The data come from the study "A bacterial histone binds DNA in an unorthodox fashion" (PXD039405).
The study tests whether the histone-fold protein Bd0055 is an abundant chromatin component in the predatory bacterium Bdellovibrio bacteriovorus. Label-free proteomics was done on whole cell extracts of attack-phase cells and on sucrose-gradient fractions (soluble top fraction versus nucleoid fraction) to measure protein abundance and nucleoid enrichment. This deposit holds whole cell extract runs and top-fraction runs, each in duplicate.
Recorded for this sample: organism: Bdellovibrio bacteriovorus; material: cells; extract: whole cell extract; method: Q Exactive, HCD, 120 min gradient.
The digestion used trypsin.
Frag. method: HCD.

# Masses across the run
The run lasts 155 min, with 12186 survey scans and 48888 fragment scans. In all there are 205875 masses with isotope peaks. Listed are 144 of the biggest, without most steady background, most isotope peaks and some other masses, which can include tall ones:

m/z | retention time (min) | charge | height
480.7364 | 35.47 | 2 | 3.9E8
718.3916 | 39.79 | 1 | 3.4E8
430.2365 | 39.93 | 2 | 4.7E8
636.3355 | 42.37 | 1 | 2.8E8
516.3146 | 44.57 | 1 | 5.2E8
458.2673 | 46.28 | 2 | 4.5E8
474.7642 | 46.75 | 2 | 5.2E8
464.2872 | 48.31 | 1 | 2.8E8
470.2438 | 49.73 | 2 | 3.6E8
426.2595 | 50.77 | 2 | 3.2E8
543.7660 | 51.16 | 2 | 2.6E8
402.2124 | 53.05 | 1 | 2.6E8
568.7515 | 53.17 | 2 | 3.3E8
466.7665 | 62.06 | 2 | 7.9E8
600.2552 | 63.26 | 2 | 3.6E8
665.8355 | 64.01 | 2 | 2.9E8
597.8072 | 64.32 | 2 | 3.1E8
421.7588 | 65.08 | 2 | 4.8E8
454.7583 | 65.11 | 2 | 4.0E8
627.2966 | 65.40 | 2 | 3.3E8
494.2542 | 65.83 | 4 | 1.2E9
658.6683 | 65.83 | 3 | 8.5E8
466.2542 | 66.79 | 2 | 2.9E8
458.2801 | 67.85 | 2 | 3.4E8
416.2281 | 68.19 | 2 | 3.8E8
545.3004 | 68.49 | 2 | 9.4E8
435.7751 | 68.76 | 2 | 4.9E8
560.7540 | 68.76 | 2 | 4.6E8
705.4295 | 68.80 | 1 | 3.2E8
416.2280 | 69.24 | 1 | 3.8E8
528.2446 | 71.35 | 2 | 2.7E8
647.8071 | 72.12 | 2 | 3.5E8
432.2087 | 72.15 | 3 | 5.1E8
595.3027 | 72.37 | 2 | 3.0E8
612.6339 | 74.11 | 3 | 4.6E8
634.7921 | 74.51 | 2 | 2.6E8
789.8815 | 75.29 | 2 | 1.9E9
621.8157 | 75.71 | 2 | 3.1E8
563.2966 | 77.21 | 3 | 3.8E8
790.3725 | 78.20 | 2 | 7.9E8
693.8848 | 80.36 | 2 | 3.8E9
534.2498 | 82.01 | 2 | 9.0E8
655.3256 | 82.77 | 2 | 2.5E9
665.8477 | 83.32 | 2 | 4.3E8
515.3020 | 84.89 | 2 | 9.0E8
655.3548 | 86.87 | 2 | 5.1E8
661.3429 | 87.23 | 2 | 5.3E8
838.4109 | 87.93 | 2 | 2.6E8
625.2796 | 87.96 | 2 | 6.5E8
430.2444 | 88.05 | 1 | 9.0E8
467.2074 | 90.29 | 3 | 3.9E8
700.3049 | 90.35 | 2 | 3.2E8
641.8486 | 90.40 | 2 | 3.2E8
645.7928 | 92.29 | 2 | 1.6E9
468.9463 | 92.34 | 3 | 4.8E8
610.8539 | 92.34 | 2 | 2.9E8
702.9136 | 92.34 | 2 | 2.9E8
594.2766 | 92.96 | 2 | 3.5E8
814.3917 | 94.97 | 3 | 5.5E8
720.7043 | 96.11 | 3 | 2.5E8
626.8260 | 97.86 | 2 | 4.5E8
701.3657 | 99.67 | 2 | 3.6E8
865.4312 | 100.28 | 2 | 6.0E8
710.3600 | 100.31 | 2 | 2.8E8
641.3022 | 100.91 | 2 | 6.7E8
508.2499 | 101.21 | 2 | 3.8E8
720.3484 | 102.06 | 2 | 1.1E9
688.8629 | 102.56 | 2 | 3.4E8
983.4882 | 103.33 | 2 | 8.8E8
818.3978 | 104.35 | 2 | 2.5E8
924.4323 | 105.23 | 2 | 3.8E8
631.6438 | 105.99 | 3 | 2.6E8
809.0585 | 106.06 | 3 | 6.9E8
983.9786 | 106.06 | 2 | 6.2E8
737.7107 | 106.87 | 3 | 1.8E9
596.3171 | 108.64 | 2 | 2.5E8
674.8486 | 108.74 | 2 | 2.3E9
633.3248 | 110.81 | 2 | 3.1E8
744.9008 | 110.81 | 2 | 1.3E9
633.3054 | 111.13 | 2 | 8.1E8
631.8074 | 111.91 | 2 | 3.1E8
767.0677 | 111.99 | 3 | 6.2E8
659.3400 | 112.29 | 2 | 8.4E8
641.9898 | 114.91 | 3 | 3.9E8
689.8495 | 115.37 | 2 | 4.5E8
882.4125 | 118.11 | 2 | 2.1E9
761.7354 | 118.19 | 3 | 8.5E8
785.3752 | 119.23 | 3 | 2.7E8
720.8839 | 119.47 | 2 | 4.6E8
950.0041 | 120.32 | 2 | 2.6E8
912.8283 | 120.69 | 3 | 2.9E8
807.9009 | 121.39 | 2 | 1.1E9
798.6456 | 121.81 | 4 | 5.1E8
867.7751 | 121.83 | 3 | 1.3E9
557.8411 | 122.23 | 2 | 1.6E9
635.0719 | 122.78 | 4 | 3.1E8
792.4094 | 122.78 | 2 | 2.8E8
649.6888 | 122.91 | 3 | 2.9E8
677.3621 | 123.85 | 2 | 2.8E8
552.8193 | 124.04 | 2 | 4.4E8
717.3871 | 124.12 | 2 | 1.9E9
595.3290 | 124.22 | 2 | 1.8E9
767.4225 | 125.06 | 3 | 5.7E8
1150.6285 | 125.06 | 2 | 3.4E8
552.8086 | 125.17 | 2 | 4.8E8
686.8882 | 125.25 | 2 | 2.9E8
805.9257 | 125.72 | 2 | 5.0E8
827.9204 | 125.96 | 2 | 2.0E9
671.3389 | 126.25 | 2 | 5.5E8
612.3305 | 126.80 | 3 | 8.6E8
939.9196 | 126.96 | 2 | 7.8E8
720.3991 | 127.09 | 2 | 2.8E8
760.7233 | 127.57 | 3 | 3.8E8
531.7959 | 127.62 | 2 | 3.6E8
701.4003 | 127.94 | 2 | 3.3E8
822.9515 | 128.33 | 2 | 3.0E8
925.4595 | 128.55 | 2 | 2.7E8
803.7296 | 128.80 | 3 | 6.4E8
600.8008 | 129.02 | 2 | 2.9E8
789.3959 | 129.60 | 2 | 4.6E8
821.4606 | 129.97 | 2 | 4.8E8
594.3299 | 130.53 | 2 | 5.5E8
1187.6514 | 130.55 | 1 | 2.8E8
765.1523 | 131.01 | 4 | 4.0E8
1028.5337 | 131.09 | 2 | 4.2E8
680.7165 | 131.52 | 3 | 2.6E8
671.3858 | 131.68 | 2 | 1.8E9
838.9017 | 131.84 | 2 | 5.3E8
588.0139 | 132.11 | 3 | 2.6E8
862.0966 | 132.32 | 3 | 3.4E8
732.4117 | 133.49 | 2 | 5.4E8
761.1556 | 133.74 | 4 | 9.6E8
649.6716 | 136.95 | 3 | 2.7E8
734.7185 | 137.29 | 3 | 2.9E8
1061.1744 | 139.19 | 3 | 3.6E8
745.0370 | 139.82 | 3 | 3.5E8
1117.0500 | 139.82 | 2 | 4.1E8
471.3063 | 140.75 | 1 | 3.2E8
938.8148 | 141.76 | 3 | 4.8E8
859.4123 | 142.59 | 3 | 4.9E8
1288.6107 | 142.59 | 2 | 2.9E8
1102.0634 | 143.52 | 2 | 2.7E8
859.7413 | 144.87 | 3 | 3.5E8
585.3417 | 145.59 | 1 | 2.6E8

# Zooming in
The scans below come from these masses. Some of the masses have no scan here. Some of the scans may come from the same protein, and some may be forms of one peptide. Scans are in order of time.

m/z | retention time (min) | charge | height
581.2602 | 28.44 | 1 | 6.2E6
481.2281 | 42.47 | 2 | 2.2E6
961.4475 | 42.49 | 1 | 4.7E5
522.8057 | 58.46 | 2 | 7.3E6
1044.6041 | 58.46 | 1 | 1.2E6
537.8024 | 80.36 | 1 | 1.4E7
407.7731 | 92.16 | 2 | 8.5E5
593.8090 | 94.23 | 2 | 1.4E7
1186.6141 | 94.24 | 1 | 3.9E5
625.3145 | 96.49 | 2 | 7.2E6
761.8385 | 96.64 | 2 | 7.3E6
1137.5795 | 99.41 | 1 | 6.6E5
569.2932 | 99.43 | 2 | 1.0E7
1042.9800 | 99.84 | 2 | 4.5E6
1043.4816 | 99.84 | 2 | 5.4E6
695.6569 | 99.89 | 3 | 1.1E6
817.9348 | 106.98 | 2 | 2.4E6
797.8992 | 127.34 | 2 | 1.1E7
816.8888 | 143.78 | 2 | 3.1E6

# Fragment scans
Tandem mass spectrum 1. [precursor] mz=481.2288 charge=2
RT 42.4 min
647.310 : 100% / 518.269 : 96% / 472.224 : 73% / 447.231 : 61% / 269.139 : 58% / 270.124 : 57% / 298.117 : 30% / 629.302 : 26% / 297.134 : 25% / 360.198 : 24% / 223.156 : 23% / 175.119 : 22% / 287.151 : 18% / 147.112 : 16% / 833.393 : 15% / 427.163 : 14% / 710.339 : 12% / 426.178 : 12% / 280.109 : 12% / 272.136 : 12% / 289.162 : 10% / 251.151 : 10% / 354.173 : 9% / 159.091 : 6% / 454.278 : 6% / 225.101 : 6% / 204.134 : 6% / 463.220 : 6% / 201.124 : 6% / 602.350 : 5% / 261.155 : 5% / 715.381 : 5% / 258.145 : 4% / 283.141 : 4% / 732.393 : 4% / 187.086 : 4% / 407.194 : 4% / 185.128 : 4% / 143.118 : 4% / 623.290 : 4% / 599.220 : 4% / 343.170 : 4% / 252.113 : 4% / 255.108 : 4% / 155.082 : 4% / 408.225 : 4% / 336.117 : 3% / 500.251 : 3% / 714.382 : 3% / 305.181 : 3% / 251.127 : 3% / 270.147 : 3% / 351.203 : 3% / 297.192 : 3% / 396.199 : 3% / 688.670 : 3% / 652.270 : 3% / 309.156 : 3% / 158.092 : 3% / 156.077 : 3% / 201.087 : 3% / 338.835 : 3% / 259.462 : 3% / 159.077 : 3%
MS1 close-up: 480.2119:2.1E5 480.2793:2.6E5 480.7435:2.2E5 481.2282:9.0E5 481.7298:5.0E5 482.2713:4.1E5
Fragment annotation:
175.119,y1 +R
289.162,y2 +N
360.198,y3 +A
447.231,y4 +S
518.269,y5 +A
647.310,y6 +E
833.393,y7 +W
158.092,y1-17
272.136,y2-17
343.170,y3-17
251.127,y5-17^2
629.302,y6-18
297.134,b2-18
298.117,b2-17
426.178,b3-18
427.163,b3-17
287.151,a2
472.224,precursor-18^2
159.077,internal AS
201.087,internal EA
159.091,W immonium
Candidate sequences:
* QWEASANR (prob. 0.99)
From: Maltoporin (lamB, Q6MNL8)

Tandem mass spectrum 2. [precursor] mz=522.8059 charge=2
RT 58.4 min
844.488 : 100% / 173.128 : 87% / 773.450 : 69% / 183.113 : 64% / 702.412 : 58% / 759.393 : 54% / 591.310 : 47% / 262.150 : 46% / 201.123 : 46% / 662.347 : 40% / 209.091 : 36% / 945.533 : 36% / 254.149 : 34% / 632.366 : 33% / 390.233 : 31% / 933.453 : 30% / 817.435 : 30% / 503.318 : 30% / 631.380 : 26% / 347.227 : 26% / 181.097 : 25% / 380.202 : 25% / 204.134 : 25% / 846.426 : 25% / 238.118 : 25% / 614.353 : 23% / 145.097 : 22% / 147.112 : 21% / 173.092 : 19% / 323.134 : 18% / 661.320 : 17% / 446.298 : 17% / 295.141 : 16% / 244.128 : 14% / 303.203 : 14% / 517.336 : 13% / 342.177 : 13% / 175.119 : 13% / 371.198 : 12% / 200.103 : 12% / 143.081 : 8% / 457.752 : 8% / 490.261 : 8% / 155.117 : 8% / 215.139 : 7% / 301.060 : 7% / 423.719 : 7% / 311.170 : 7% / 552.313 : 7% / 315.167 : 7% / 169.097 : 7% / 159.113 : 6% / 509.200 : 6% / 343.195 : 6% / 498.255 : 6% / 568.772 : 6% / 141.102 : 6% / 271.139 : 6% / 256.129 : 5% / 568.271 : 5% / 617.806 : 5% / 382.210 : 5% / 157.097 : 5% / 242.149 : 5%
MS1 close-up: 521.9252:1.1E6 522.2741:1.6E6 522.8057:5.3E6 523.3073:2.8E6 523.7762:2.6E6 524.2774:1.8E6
Fragment annotation:
147.112,y1 +K
204.134,y2 +G
303.203,y3 +V
390.233,y4 +S
503.318,y5 +L
631.380,y6 +Q
702.412,y7 +A
773.450,y8 +A
844.488,y9 +A
945.533,y10 +T
201.123,b2 +VT
343.195,b4 +AA
614.353,y6-17
183.113,b2-18
254.149,b3-18
173.128,a2
143.081,internal AA
145.097,internal TA-28
157.097,internal VG
173.092,internal TA
200.103,internal AQ
242.149,internal QL
244.128,internal TAA
271.139,internal AAQ
315.167,internal TAAA
342.177,internal AAAQ
Candidate sequences:
* VTAAAQLSVGK (prob. 0.99)
From: Maltoporin (lamB, Q6MNL8)
Probable co-eluting peptide: EPGGADAVSLK [z=2] - y3 347.227, y4 446.298, y5 517.336, y9 817.435

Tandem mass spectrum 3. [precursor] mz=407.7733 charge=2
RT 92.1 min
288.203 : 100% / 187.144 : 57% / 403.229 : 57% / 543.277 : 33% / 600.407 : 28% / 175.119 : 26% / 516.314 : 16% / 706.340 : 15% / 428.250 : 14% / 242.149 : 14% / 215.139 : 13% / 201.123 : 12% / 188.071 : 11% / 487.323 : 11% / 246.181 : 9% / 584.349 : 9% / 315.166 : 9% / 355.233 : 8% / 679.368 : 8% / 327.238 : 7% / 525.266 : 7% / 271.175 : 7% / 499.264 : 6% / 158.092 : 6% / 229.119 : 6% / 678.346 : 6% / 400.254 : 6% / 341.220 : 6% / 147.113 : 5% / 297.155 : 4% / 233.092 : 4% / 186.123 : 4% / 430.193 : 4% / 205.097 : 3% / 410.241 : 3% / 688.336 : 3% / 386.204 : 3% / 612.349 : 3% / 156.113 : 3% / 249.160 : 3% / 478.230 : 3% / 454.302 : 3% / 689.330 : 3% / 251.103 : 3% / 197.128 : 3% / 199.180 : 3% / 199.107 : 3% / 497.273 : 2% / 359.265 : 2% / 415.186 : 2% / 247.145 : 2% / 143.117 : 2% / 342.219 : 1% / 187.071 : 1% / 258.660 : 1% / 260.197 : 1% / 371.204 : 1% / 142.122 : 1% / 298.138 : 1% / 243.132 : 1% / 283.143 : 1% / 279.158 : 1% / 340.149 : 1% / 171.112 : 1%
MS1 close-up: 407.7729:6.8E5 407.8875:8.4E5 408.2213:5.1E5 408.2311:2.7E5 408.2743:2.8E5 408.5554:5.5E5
Fragment annotation:
147.113,y1 +K
260.197,y2 +L
171.112,b2 +VA
242.149,b3 +A
355.233,b4 +L
454.302,b5 +V
143.117,a2
327.238,a4
Candidate sequences:
* VAALVTLK (prob. 0.70)
* anything else (prob. 0.30)
From: a variant or close relative of tRNA (guanine-N(1)-)-methyltransferase (trmD, Q6ML97), if the peptide is right
Probable co-eluting peptide: KGELDYLDLR [z=3] - y1 175.119, b2 186.123, y2 288.203, b3 315.166, y3 403.229, b4 428.250, y4 516.314, b5 543.277, b6 706.340

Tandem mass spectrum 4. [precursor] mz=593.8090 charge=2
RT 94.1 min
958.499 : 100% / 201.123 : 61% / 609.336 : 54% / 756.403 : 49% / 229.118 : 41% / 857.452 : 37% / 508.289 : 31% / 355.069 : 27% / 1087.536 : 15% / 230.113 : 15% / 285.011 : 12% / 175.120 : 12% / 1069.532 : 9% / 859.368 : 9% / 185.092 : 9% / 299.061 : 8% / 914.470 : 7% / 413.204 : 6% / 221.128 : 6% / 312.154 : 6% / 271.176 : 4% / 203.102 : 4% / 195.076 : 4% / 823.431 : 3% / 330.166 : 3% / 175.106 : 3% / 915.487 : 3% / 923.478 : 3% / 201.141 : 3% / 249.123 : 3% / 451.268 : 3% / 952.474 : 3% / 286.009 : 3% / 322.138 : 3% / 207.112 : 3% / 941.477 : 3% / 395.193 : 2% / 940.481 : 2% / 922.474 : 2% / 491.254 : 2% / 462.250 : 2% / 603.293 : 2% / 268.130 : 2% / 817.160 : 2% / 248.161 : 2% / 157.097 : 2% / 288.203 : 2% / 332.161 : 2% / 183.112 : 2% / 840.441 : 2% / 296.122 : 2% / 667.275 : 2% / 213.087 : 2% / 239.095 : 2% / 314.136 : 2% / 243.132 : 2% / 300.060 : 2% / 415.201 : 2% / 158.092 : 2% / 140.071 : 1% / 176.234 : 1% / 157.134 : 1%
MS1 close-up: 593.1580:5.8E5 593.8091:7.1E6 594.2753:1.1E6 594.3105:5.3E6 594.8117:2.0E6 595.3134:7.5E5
Fragment annotation:
175.120,y1 +R
288.203,y2 +L
451.268,y3 +Y
508.289,y4 +G
609.336,y5 +T
756.403,y6 +F
857.452,y7 +T
958.499,y8 +T
1087.536,y9 +E
229.118,b2 +VE
330.166,b3 +T
158.092,y1-17
271.176,y2-17
940.481,y8-18
941.477,y8-17
1069.532,y9-18
312.154,b3-18
413.204,b4-18
201.123,a2
175.106,internal TT-28
185.092,internal TT-18
203.102,internal TT
221.128,internal TF-28
249.123,internal TF
322.138,internal TGY
Candidate sequences:
* VETTFTGYLR (prob. 0.99)
From: Maltoporin (lamB, Q6MNL8)

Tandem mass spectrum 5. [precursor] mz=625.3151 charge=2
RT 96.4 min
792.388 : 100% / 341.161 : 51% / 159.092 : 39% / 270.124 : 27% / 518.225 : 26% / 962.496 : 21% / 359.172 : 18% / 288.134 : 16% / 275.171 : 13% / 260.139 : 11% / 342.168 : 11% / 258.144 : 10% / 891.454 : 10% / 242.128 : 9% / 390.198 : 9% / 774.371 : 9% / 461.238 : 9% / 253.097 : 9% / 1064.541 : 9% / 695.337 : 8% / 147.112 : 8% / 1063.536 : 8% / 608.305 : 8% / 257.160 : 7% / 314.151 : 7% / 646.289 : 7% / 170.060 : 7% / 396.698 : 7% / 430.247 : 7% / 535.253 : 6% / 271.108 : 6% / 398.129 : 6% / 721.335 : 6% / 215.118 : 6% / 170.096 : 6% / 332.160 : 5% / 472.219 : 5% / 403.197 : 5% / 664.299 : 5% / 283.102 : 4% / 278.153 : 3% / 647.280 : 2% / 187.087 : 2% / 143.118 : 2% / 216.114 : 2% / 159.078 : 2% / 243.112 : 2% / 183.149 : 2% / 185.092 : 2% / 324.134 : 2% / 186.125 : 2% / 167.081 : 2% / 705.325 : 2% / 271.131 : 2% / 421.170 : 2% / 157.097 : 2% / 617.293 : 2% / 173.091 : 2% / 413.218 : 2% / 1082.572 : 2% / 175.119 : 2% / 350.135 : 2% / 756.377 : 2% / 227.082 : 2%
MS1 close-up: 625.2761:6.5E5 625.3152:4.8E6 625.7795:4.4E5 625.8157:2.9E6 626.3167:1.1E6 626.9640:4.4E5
Fragment annotation:
147.112,y1 +K
275.171,y2 +Q
390.198,y3 +D
461.238,y4 +A
608.305,y5 +F
695.337,y6 +S
792.388,y7 +P
396.698,y7^2
891.454,y8 +V
962.496,y9 +A
1063.536,y10 +T
288.134,b2 +WT
359.172,b3 +A
257.160,y2-18
258.144,y2-17
774.371,y7-18
270.124,b2-18
341.161,b3-18
260.139,a2
157.097,internal PS-28
167.081,internal PS-18
173.091,internal TA
185.092,internal PS
314.151,internal PSF-18
332.160,internal PSF
403.197,internal PSFA
421.170,internal SFAD
518.225,internal PSFAD
159.092,W immonium
1064.541,y10+i
Candidate sequences:
* WTAVPSFADQK (prob. 0.99)
From: Maltoporin (lamB, Q6MNL8)

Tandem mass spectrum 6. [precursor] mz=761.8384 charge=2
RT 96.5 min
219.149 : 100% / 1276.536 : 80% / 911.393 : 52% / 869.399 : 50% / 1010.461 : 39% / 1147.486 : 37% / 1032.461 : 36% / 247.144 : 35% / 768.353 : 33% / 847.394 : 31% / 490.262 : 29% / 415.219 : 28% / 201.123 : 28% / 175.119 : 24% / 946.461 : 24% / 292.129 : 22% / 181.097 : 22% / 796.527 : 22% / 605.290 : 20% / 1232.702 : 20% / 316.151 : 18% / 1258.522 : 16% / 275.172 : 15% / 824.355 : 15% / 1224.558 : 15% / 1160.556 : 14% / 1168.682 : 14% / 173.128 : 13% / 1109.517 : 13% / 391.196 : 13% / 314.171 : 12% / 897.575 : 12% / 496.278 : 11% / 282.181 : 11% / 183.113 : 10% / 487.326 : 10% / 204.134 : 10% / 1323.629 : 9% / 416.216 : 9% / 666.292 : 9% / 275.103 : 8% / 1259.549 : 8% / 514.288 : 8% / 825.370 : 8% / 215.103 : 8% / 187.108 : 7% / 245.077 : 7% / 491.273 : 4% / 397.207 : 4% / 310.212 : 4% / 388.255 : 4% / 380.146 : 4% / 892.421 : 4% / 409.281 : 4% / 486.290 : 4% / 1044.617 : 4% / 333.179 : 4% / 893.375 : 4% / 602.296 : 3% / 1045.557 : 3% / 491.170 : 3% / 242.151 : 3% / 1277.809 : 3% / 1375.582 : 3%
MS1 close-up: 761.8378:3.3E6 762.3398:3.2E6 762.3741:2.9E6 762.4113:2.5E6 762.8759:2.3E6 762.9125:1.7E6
Fragment annotation:
175.119,y1 +R
391.196,y3 +TD
490.262,y4 +V
605.290,y5 +D
768.353,y6 +Y
869.399,y7 +T
1032.461,y8 +Y
1147.486,y9 +D
1276.536,y10 +E
247.144,b2 +FV
1258.522,y10-18
219.149,a2
187.108,internal DV-28
215.103,internal DV
245.077,internal ED
316.151,internal DVT
380.146,internal DYT
Candidate sequences:
* FVEDYTYDVTDR (prob. 0.99)
From: Maltoporin (lamB, Q6MNL8)
Probable co-eluting peptide: VTVDVVSGTWM[Oxidation]GEK [z=2] - b2 201.123, y3 333.179, b4 415.219, b5 514.288, y5 666.292, y7 824.355, y8 911.393, y9 1010.461, y11 1224.558, y12 1323.629

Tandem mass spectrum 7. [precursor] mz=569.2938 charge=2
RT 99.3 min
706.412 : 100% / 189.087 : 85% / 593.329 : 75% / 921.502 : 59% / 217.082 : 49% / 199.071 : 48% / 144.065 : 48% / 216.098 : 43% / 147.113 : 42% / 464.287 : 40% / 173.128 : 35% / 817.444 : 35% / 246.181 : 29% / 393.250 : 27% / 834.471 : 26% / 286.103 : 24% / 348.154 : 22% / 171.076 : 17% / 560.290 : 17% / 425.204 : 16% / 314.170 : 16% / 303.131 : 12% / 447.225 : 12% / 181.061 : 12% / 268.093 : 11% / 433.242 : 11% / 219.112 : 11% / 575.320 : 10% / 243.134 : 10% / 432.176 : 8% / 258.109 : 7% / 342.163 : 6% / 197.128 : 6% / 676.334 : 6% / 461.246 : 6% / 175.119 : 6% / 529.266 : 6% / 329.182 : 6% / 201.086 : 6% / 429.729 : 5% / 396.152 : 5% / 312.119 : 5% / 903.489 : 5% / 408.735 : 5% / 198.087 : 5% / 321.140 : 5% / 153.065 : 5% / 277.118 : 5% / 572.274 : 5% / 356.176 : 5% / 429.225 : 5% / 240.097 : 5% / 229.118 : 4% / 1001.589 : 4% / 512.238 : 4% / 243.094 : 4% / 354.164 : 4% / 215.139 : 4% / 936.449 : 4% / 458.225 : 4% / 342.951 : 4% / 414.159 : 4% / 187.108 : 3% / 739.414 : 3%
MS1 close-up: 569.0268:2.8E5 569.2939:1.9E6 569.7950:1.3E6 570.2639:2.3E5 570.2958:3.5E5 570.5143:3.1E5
Fragment annotation:
147.113,y1 +K
246.181,y2 +V
393.250,y3 +F
464.287,y4 +A
593.329,y5 +E
706.412,y6 +I
834.471,y7 +Q
921.502,y8 +S
217.082,b2 +DT
432.176,b4 +SQ
575.320,y5-18
817.444,y7-17
408.735,y7-18^2
903.489,y8-18
199.071,b2-18
286.103,b3-18
414.159,b4-18
189.087,a2
560.290,precursor-18^2
198.087,internal SQ-18
201.086,internal EA
215.139,internal IE-28
216.098,internal SQ
219.112,internal AF
243.134,internal IE
314.170,internal IEA
329.182,internal SQI
348.154,internal EAF
447.225,internal EAFV
458.225,internal SQIE
Candidate sequences:
* DTSQIEAFVK (prob. 0.99)
From: Maltoporin (lamB, Q6MNL8)

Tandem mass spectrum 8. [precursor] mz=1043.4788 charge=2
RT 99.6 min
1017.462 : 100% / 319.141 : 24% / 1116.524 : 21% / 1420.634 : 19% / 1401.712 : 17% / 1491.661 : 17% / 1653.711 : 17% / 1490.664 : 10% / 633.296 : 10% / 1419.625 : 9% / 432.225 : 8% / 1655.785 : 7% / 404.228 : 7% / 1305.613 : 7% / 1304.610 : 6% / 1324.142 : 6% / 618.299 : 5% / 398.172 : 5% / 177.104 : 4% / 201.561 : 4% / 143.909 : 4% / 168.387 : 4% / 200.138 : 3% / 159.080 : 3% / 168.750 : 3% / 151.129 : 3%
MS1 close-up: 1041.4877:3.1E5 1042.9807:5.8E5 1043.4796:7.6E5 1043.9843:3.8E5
Fragment annotation:
633.296,y5
1017.462,y9
1116.524,y10 +V
1304.610,y12 +ST
1419.625,y13 +D
1490.664,y14 +A
319.141,b3 +GFN
432.225,b4 +I
177.104,a2
404.228,a4
1305.613,y12+i
1420.634,y13+i
1491.661,y14+i
Candidate sequences:
* GFNIYADSTVPATDESQNR as its M+1 isotope (prob. 0.90)
From: Maltoporin (lamB, Q6MNL8)

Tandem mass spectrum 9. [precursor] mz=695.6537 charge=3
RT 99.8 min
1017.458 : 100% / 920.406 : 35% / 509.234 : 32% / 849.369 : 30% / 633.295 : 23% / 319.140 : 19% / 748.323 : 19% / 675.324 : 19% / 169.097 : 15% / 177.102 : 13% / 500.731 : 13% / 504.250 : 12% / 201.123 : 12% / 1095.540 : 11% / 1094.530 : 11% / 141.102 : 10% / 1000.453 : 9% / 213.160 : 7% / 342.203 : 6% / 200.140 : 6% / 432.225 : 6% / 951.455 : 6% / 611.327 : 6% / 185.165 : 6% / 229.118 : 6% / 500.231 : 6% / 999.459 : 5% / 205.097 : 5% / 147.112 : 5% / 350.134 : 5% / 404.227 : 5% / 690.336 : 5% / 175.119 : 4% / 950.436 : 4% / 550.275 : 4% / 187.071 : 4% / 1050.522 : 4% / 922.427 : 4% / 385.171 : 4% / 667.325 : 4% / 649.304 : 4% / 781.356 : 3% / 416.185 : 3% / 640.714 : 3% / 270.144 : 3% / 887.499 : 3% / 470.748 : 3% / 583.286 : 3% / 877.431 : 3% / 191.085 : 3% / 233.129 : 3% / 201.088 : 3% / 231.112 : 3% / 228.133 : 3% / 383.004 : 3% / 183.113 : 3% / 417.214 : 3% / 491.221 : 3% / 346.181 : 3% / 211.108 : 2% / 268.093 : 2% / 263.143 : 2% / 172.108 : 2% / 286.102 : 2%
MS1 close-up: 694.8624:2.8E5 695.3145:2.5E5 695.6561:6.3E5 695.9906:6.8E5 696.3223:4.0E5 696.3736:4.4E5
Fragment annotation:
175.119,y1 +R
504.250,y4 +SQN
633.295,y5 +E
748.323,y6 +D
849.369,y7 +T
920.406,y8 +A
1017.458,y9 +P
509.234,y9^2
205.097,b2 +GF
319.140,b3 +N
432.225,b4 +I
781.356,b7 +YAD
416.185,y7-18^2
500.231,y9-18^2
649.304,b6-17
177.102,a2
404.227,a4
141.102,internal PA-28
169.097,internal PA
183.113,internal TV-18
187.071,internal AD
200.140,internal NI-28
201.123,internal TV
228.133,internal NI
270.144,internal PAT
350.134,internal YAD
385.171,internal PATD
Candidate sequences:
* GFNIYADSTVPATDESQNR (prob. 0.99)
From: Maltoporin (lamB, Q6MNL8)

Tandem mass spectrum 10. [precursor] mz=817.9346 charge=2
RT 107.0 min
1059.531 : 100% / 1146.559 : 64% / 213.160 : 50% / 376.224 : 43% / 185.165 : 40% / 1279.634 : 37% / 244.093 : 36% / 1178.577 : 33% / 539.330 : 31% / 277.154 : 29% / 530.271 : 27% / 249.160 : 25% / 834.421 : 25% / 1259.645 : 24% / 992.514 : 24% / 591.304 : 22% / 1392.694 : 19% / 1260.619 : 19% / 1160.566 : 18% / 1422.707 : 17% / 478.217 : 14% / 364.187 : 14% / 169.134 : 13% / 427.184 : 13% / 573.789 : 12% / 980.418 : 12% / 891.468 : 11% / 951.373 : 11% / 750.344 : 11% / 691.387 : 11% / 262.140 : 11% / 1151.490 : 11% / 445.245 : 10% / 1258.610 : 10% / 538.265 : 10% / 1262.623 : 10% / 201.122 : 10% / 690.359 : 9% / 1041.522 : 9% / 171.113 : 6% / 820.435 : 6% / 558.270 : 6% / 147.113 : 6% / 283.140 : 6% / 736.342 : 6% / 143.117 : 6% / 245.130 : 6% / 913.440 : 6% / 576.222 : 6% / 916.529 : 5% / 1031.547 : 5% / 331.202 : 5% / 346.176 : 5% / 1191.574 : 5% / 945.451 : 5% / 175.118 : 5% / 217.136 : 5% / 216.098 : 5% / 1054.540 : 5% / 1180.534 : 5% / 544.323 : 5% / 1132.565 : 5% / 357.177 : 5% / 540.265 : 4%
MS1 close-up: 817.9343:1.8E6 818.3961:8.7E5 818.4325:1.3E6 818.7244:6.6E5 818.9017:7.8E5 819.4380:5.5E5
Fragment annotation:
147.113,y1 +K
262.140,y2 +D
478.217,y4 +TD
591.304,y5 +L
690.359,y6 +V
834.421,y8 +GS
1059.531,y10 +PQ
530.271,y10^2
1146.559,y11 +S
573.789,y11^2
1259.645,y12 +L
1422.707,y13 +Y
213.160,b2 +VI
376.224,b3 +Y
945.451,y9-17
1041.522,y10-18
185.165,a2
201.122,internal LS
249.160,internal IY-28
277.154,internal IY
283.140,internal PQG
346.176,internal YLS-18
364.187,internal YLS
Candidate sequences:
* VIYLSPQGSVLTDDK (prob. 0.99)
From: tRNA (guanine-N(1)-)-methyltransferase (trmD, Q6ML97)

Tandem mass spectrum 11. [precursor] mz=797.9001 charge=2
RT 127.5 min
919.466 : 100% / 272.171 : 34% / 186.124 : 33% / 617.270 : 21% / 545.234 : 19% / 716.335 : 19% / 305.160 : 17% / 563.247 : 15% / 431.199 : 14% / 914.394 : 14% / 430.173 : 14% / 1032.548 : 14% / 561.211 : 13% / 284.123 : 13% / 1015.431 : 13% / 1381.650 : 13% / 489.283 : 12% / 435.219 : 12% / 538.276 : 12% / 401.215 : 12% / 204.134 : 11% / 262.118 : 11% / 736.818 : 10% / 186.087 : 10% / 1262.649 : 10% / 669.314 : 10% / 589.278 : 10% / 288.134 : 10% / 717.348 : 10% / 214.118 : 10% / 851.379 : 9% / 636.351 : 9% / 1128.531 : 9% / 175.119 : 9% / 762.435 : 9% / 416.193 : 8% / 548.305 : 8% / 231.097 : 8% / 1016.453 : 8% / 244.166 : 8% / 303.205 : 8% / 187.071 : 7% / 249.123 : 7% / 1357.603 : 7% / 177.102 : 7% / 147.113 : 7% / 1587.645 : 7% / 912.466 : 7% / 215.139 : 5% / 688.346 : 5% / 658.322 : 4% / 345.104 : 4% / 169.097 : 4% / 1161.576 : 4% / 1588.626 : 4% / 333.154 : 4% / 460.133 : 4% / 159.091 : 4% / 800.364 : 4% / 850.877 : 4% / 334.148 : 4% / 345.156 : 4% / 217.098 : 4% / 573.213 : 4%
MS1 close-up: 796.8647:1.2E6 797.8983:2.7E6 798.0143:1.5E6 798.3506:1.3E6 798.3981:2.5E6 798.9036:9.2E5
Fragment annotation:
147.113,y1 +K
204.134,y2 +G
303.205,y3 +V
489.283,y4 +W
636.351,y5 +F
919.466,y8 +PGE
1032.548,y9 +I
1161.576,y10 +E
1262.649,y11 +T
186.087,b3 +AGG
333.154,b4 +F
563.247,b6 +TE
186.124,y2-18
416.193,b5-18
545.234,b6-18
658.322,b7-18
305.160,a4
262.118,internal GGF
284.123,internal PGE
617.270,internal PGEFW
716.335,internal PGEFWV
159.091,W immonium
Candidate sequences:
* AGGFTEIPGEFWVGK (prob. 0.99)
From: Maltoporin (lamB, Q6MNL8)
Probable co-eluting peptide: EGFNMILDDGGDLTNMMHEPR [z=3] - y1 175.119, b2 187.071, y2 272.171, y3 401.215, y4 538.276, y5 669.314, y7 914.394, y9 1128.531, y12 1357.603, y14 1587.645

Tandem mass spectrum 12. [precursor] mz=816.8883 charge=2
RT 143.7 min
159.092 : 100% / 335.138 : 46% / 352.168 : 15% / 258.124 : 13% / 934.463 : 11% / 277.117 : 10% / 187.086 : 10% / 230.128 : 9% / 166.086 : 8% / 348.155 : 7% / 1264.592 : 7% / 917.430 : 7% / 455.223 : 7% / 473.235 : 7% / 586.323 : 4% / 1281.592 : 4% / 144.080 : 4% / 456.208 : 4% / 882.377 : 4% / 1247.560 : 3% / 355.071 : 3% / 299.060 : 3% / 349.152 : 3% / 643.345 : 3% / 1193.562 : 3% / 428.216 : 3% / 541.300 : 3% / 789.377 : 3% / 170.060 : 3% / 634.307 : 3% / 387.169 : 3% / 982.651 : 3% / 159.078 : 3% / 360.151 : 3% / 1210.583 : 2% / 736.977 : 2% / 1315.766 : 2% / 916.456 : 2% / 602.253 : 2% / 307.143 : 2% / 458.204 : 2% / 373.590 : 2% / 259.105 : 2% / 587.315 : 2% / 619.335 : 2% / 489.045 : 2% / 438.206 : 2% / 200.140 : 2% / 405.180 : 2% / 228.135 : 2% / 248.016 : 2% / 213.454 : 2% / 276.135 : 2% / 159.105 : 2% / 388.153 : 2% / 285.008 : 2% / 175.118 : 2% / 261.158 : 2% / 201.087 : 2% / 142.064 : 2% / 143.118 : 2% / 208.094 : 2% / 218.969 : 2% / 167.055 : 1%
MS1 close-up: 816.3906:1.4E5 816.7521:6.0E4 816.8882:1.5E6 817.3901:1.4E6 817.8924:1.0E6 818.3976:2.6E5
Fragment annotation:
166.086,y1 +F
352.168,y2 +W
473.235,b5
586.323,b6 +L
643.345,b7 +G
934.463,b9 +YQ
1210.583,b11 +FE
1281.592,b12 +A
455.223,b5-18
456.208,b5-17
789.377,b8-17
916.456,b9-18
917.430,b9-17
1193.562,b11-17
1264.592,b12-17
159.078,internal GT
200.140,internal NL-28
201.087,internal EA
228.135,internal NL
230.128,internal AW-28
258.124,internal AW
276.135,internal QF
277.117,internal FE
348.155,internal FEA
349.152,internal GYQ
360.151,internal SGTN
387.169,internal EAW
405.180,internal QFE
159.092,W immonium
Candidate sequences:
* LSGTNLGYQFEAWF (prob. 0.95)
From: Maltoporin (lamB, Q6MNL8)

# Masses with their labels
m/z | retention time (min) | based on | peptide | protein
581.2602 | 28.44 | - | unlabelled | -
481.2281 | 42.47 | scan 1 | QWEASANR | lamB
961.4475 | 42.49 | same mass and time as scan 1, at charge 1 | QWEASANR | lamB
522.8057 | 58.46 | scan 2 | VTAAAQLSVGK | lamB
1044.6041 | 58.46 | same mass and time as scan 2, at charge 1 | VTAAAQLSVGK | lamB
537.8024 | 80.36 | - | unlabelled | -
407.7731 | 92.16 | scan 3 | VAALVTLK (uncertain) | a variant or close relative of trmD, if the peptide is right
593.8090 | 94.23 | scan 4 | VETTFTGYLR | lamB
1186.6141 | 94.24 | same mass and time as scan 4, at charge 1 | VETTFTGYLR | lamB
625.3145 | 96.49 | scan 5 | WTAVPSFADQK | lamB
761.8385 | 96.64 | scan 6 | FVEDYTYDVTDR | lamB
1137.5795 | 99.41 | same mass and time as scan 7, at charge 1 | DTSQIEAFVK | lamB
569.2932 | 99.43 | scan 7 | DTSQIEAFVK | lamB
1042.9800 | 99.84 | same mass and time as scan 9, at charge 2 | GFNIYADSTVPATDESQNR | lamB
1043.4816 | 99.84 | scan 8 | GFNIYADSTVPATDESQNR as its M+1 isotope | lamB
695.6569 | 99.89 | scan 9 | GFNIYADSTVPATDESQNR | lamB
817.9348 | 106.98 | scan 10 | VIYLSPQGSVLTDDK | trmD
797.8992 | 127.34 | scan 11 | AGGFTEIPGEFWVGK | lamB
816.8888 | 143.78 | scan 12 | LSGTNLGYQFEAWF | lamB

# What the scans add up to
- Scans 1, 2, 4, 5, 6, 7, 8, 9, 11 and 12: 9 peptides of Maltoporin (lamB, Q6MNL8). These scans cover residues 41-50, 119-151, 216-226, 280-298, 304-315, 386-396 and 434-447 of its 447 residues.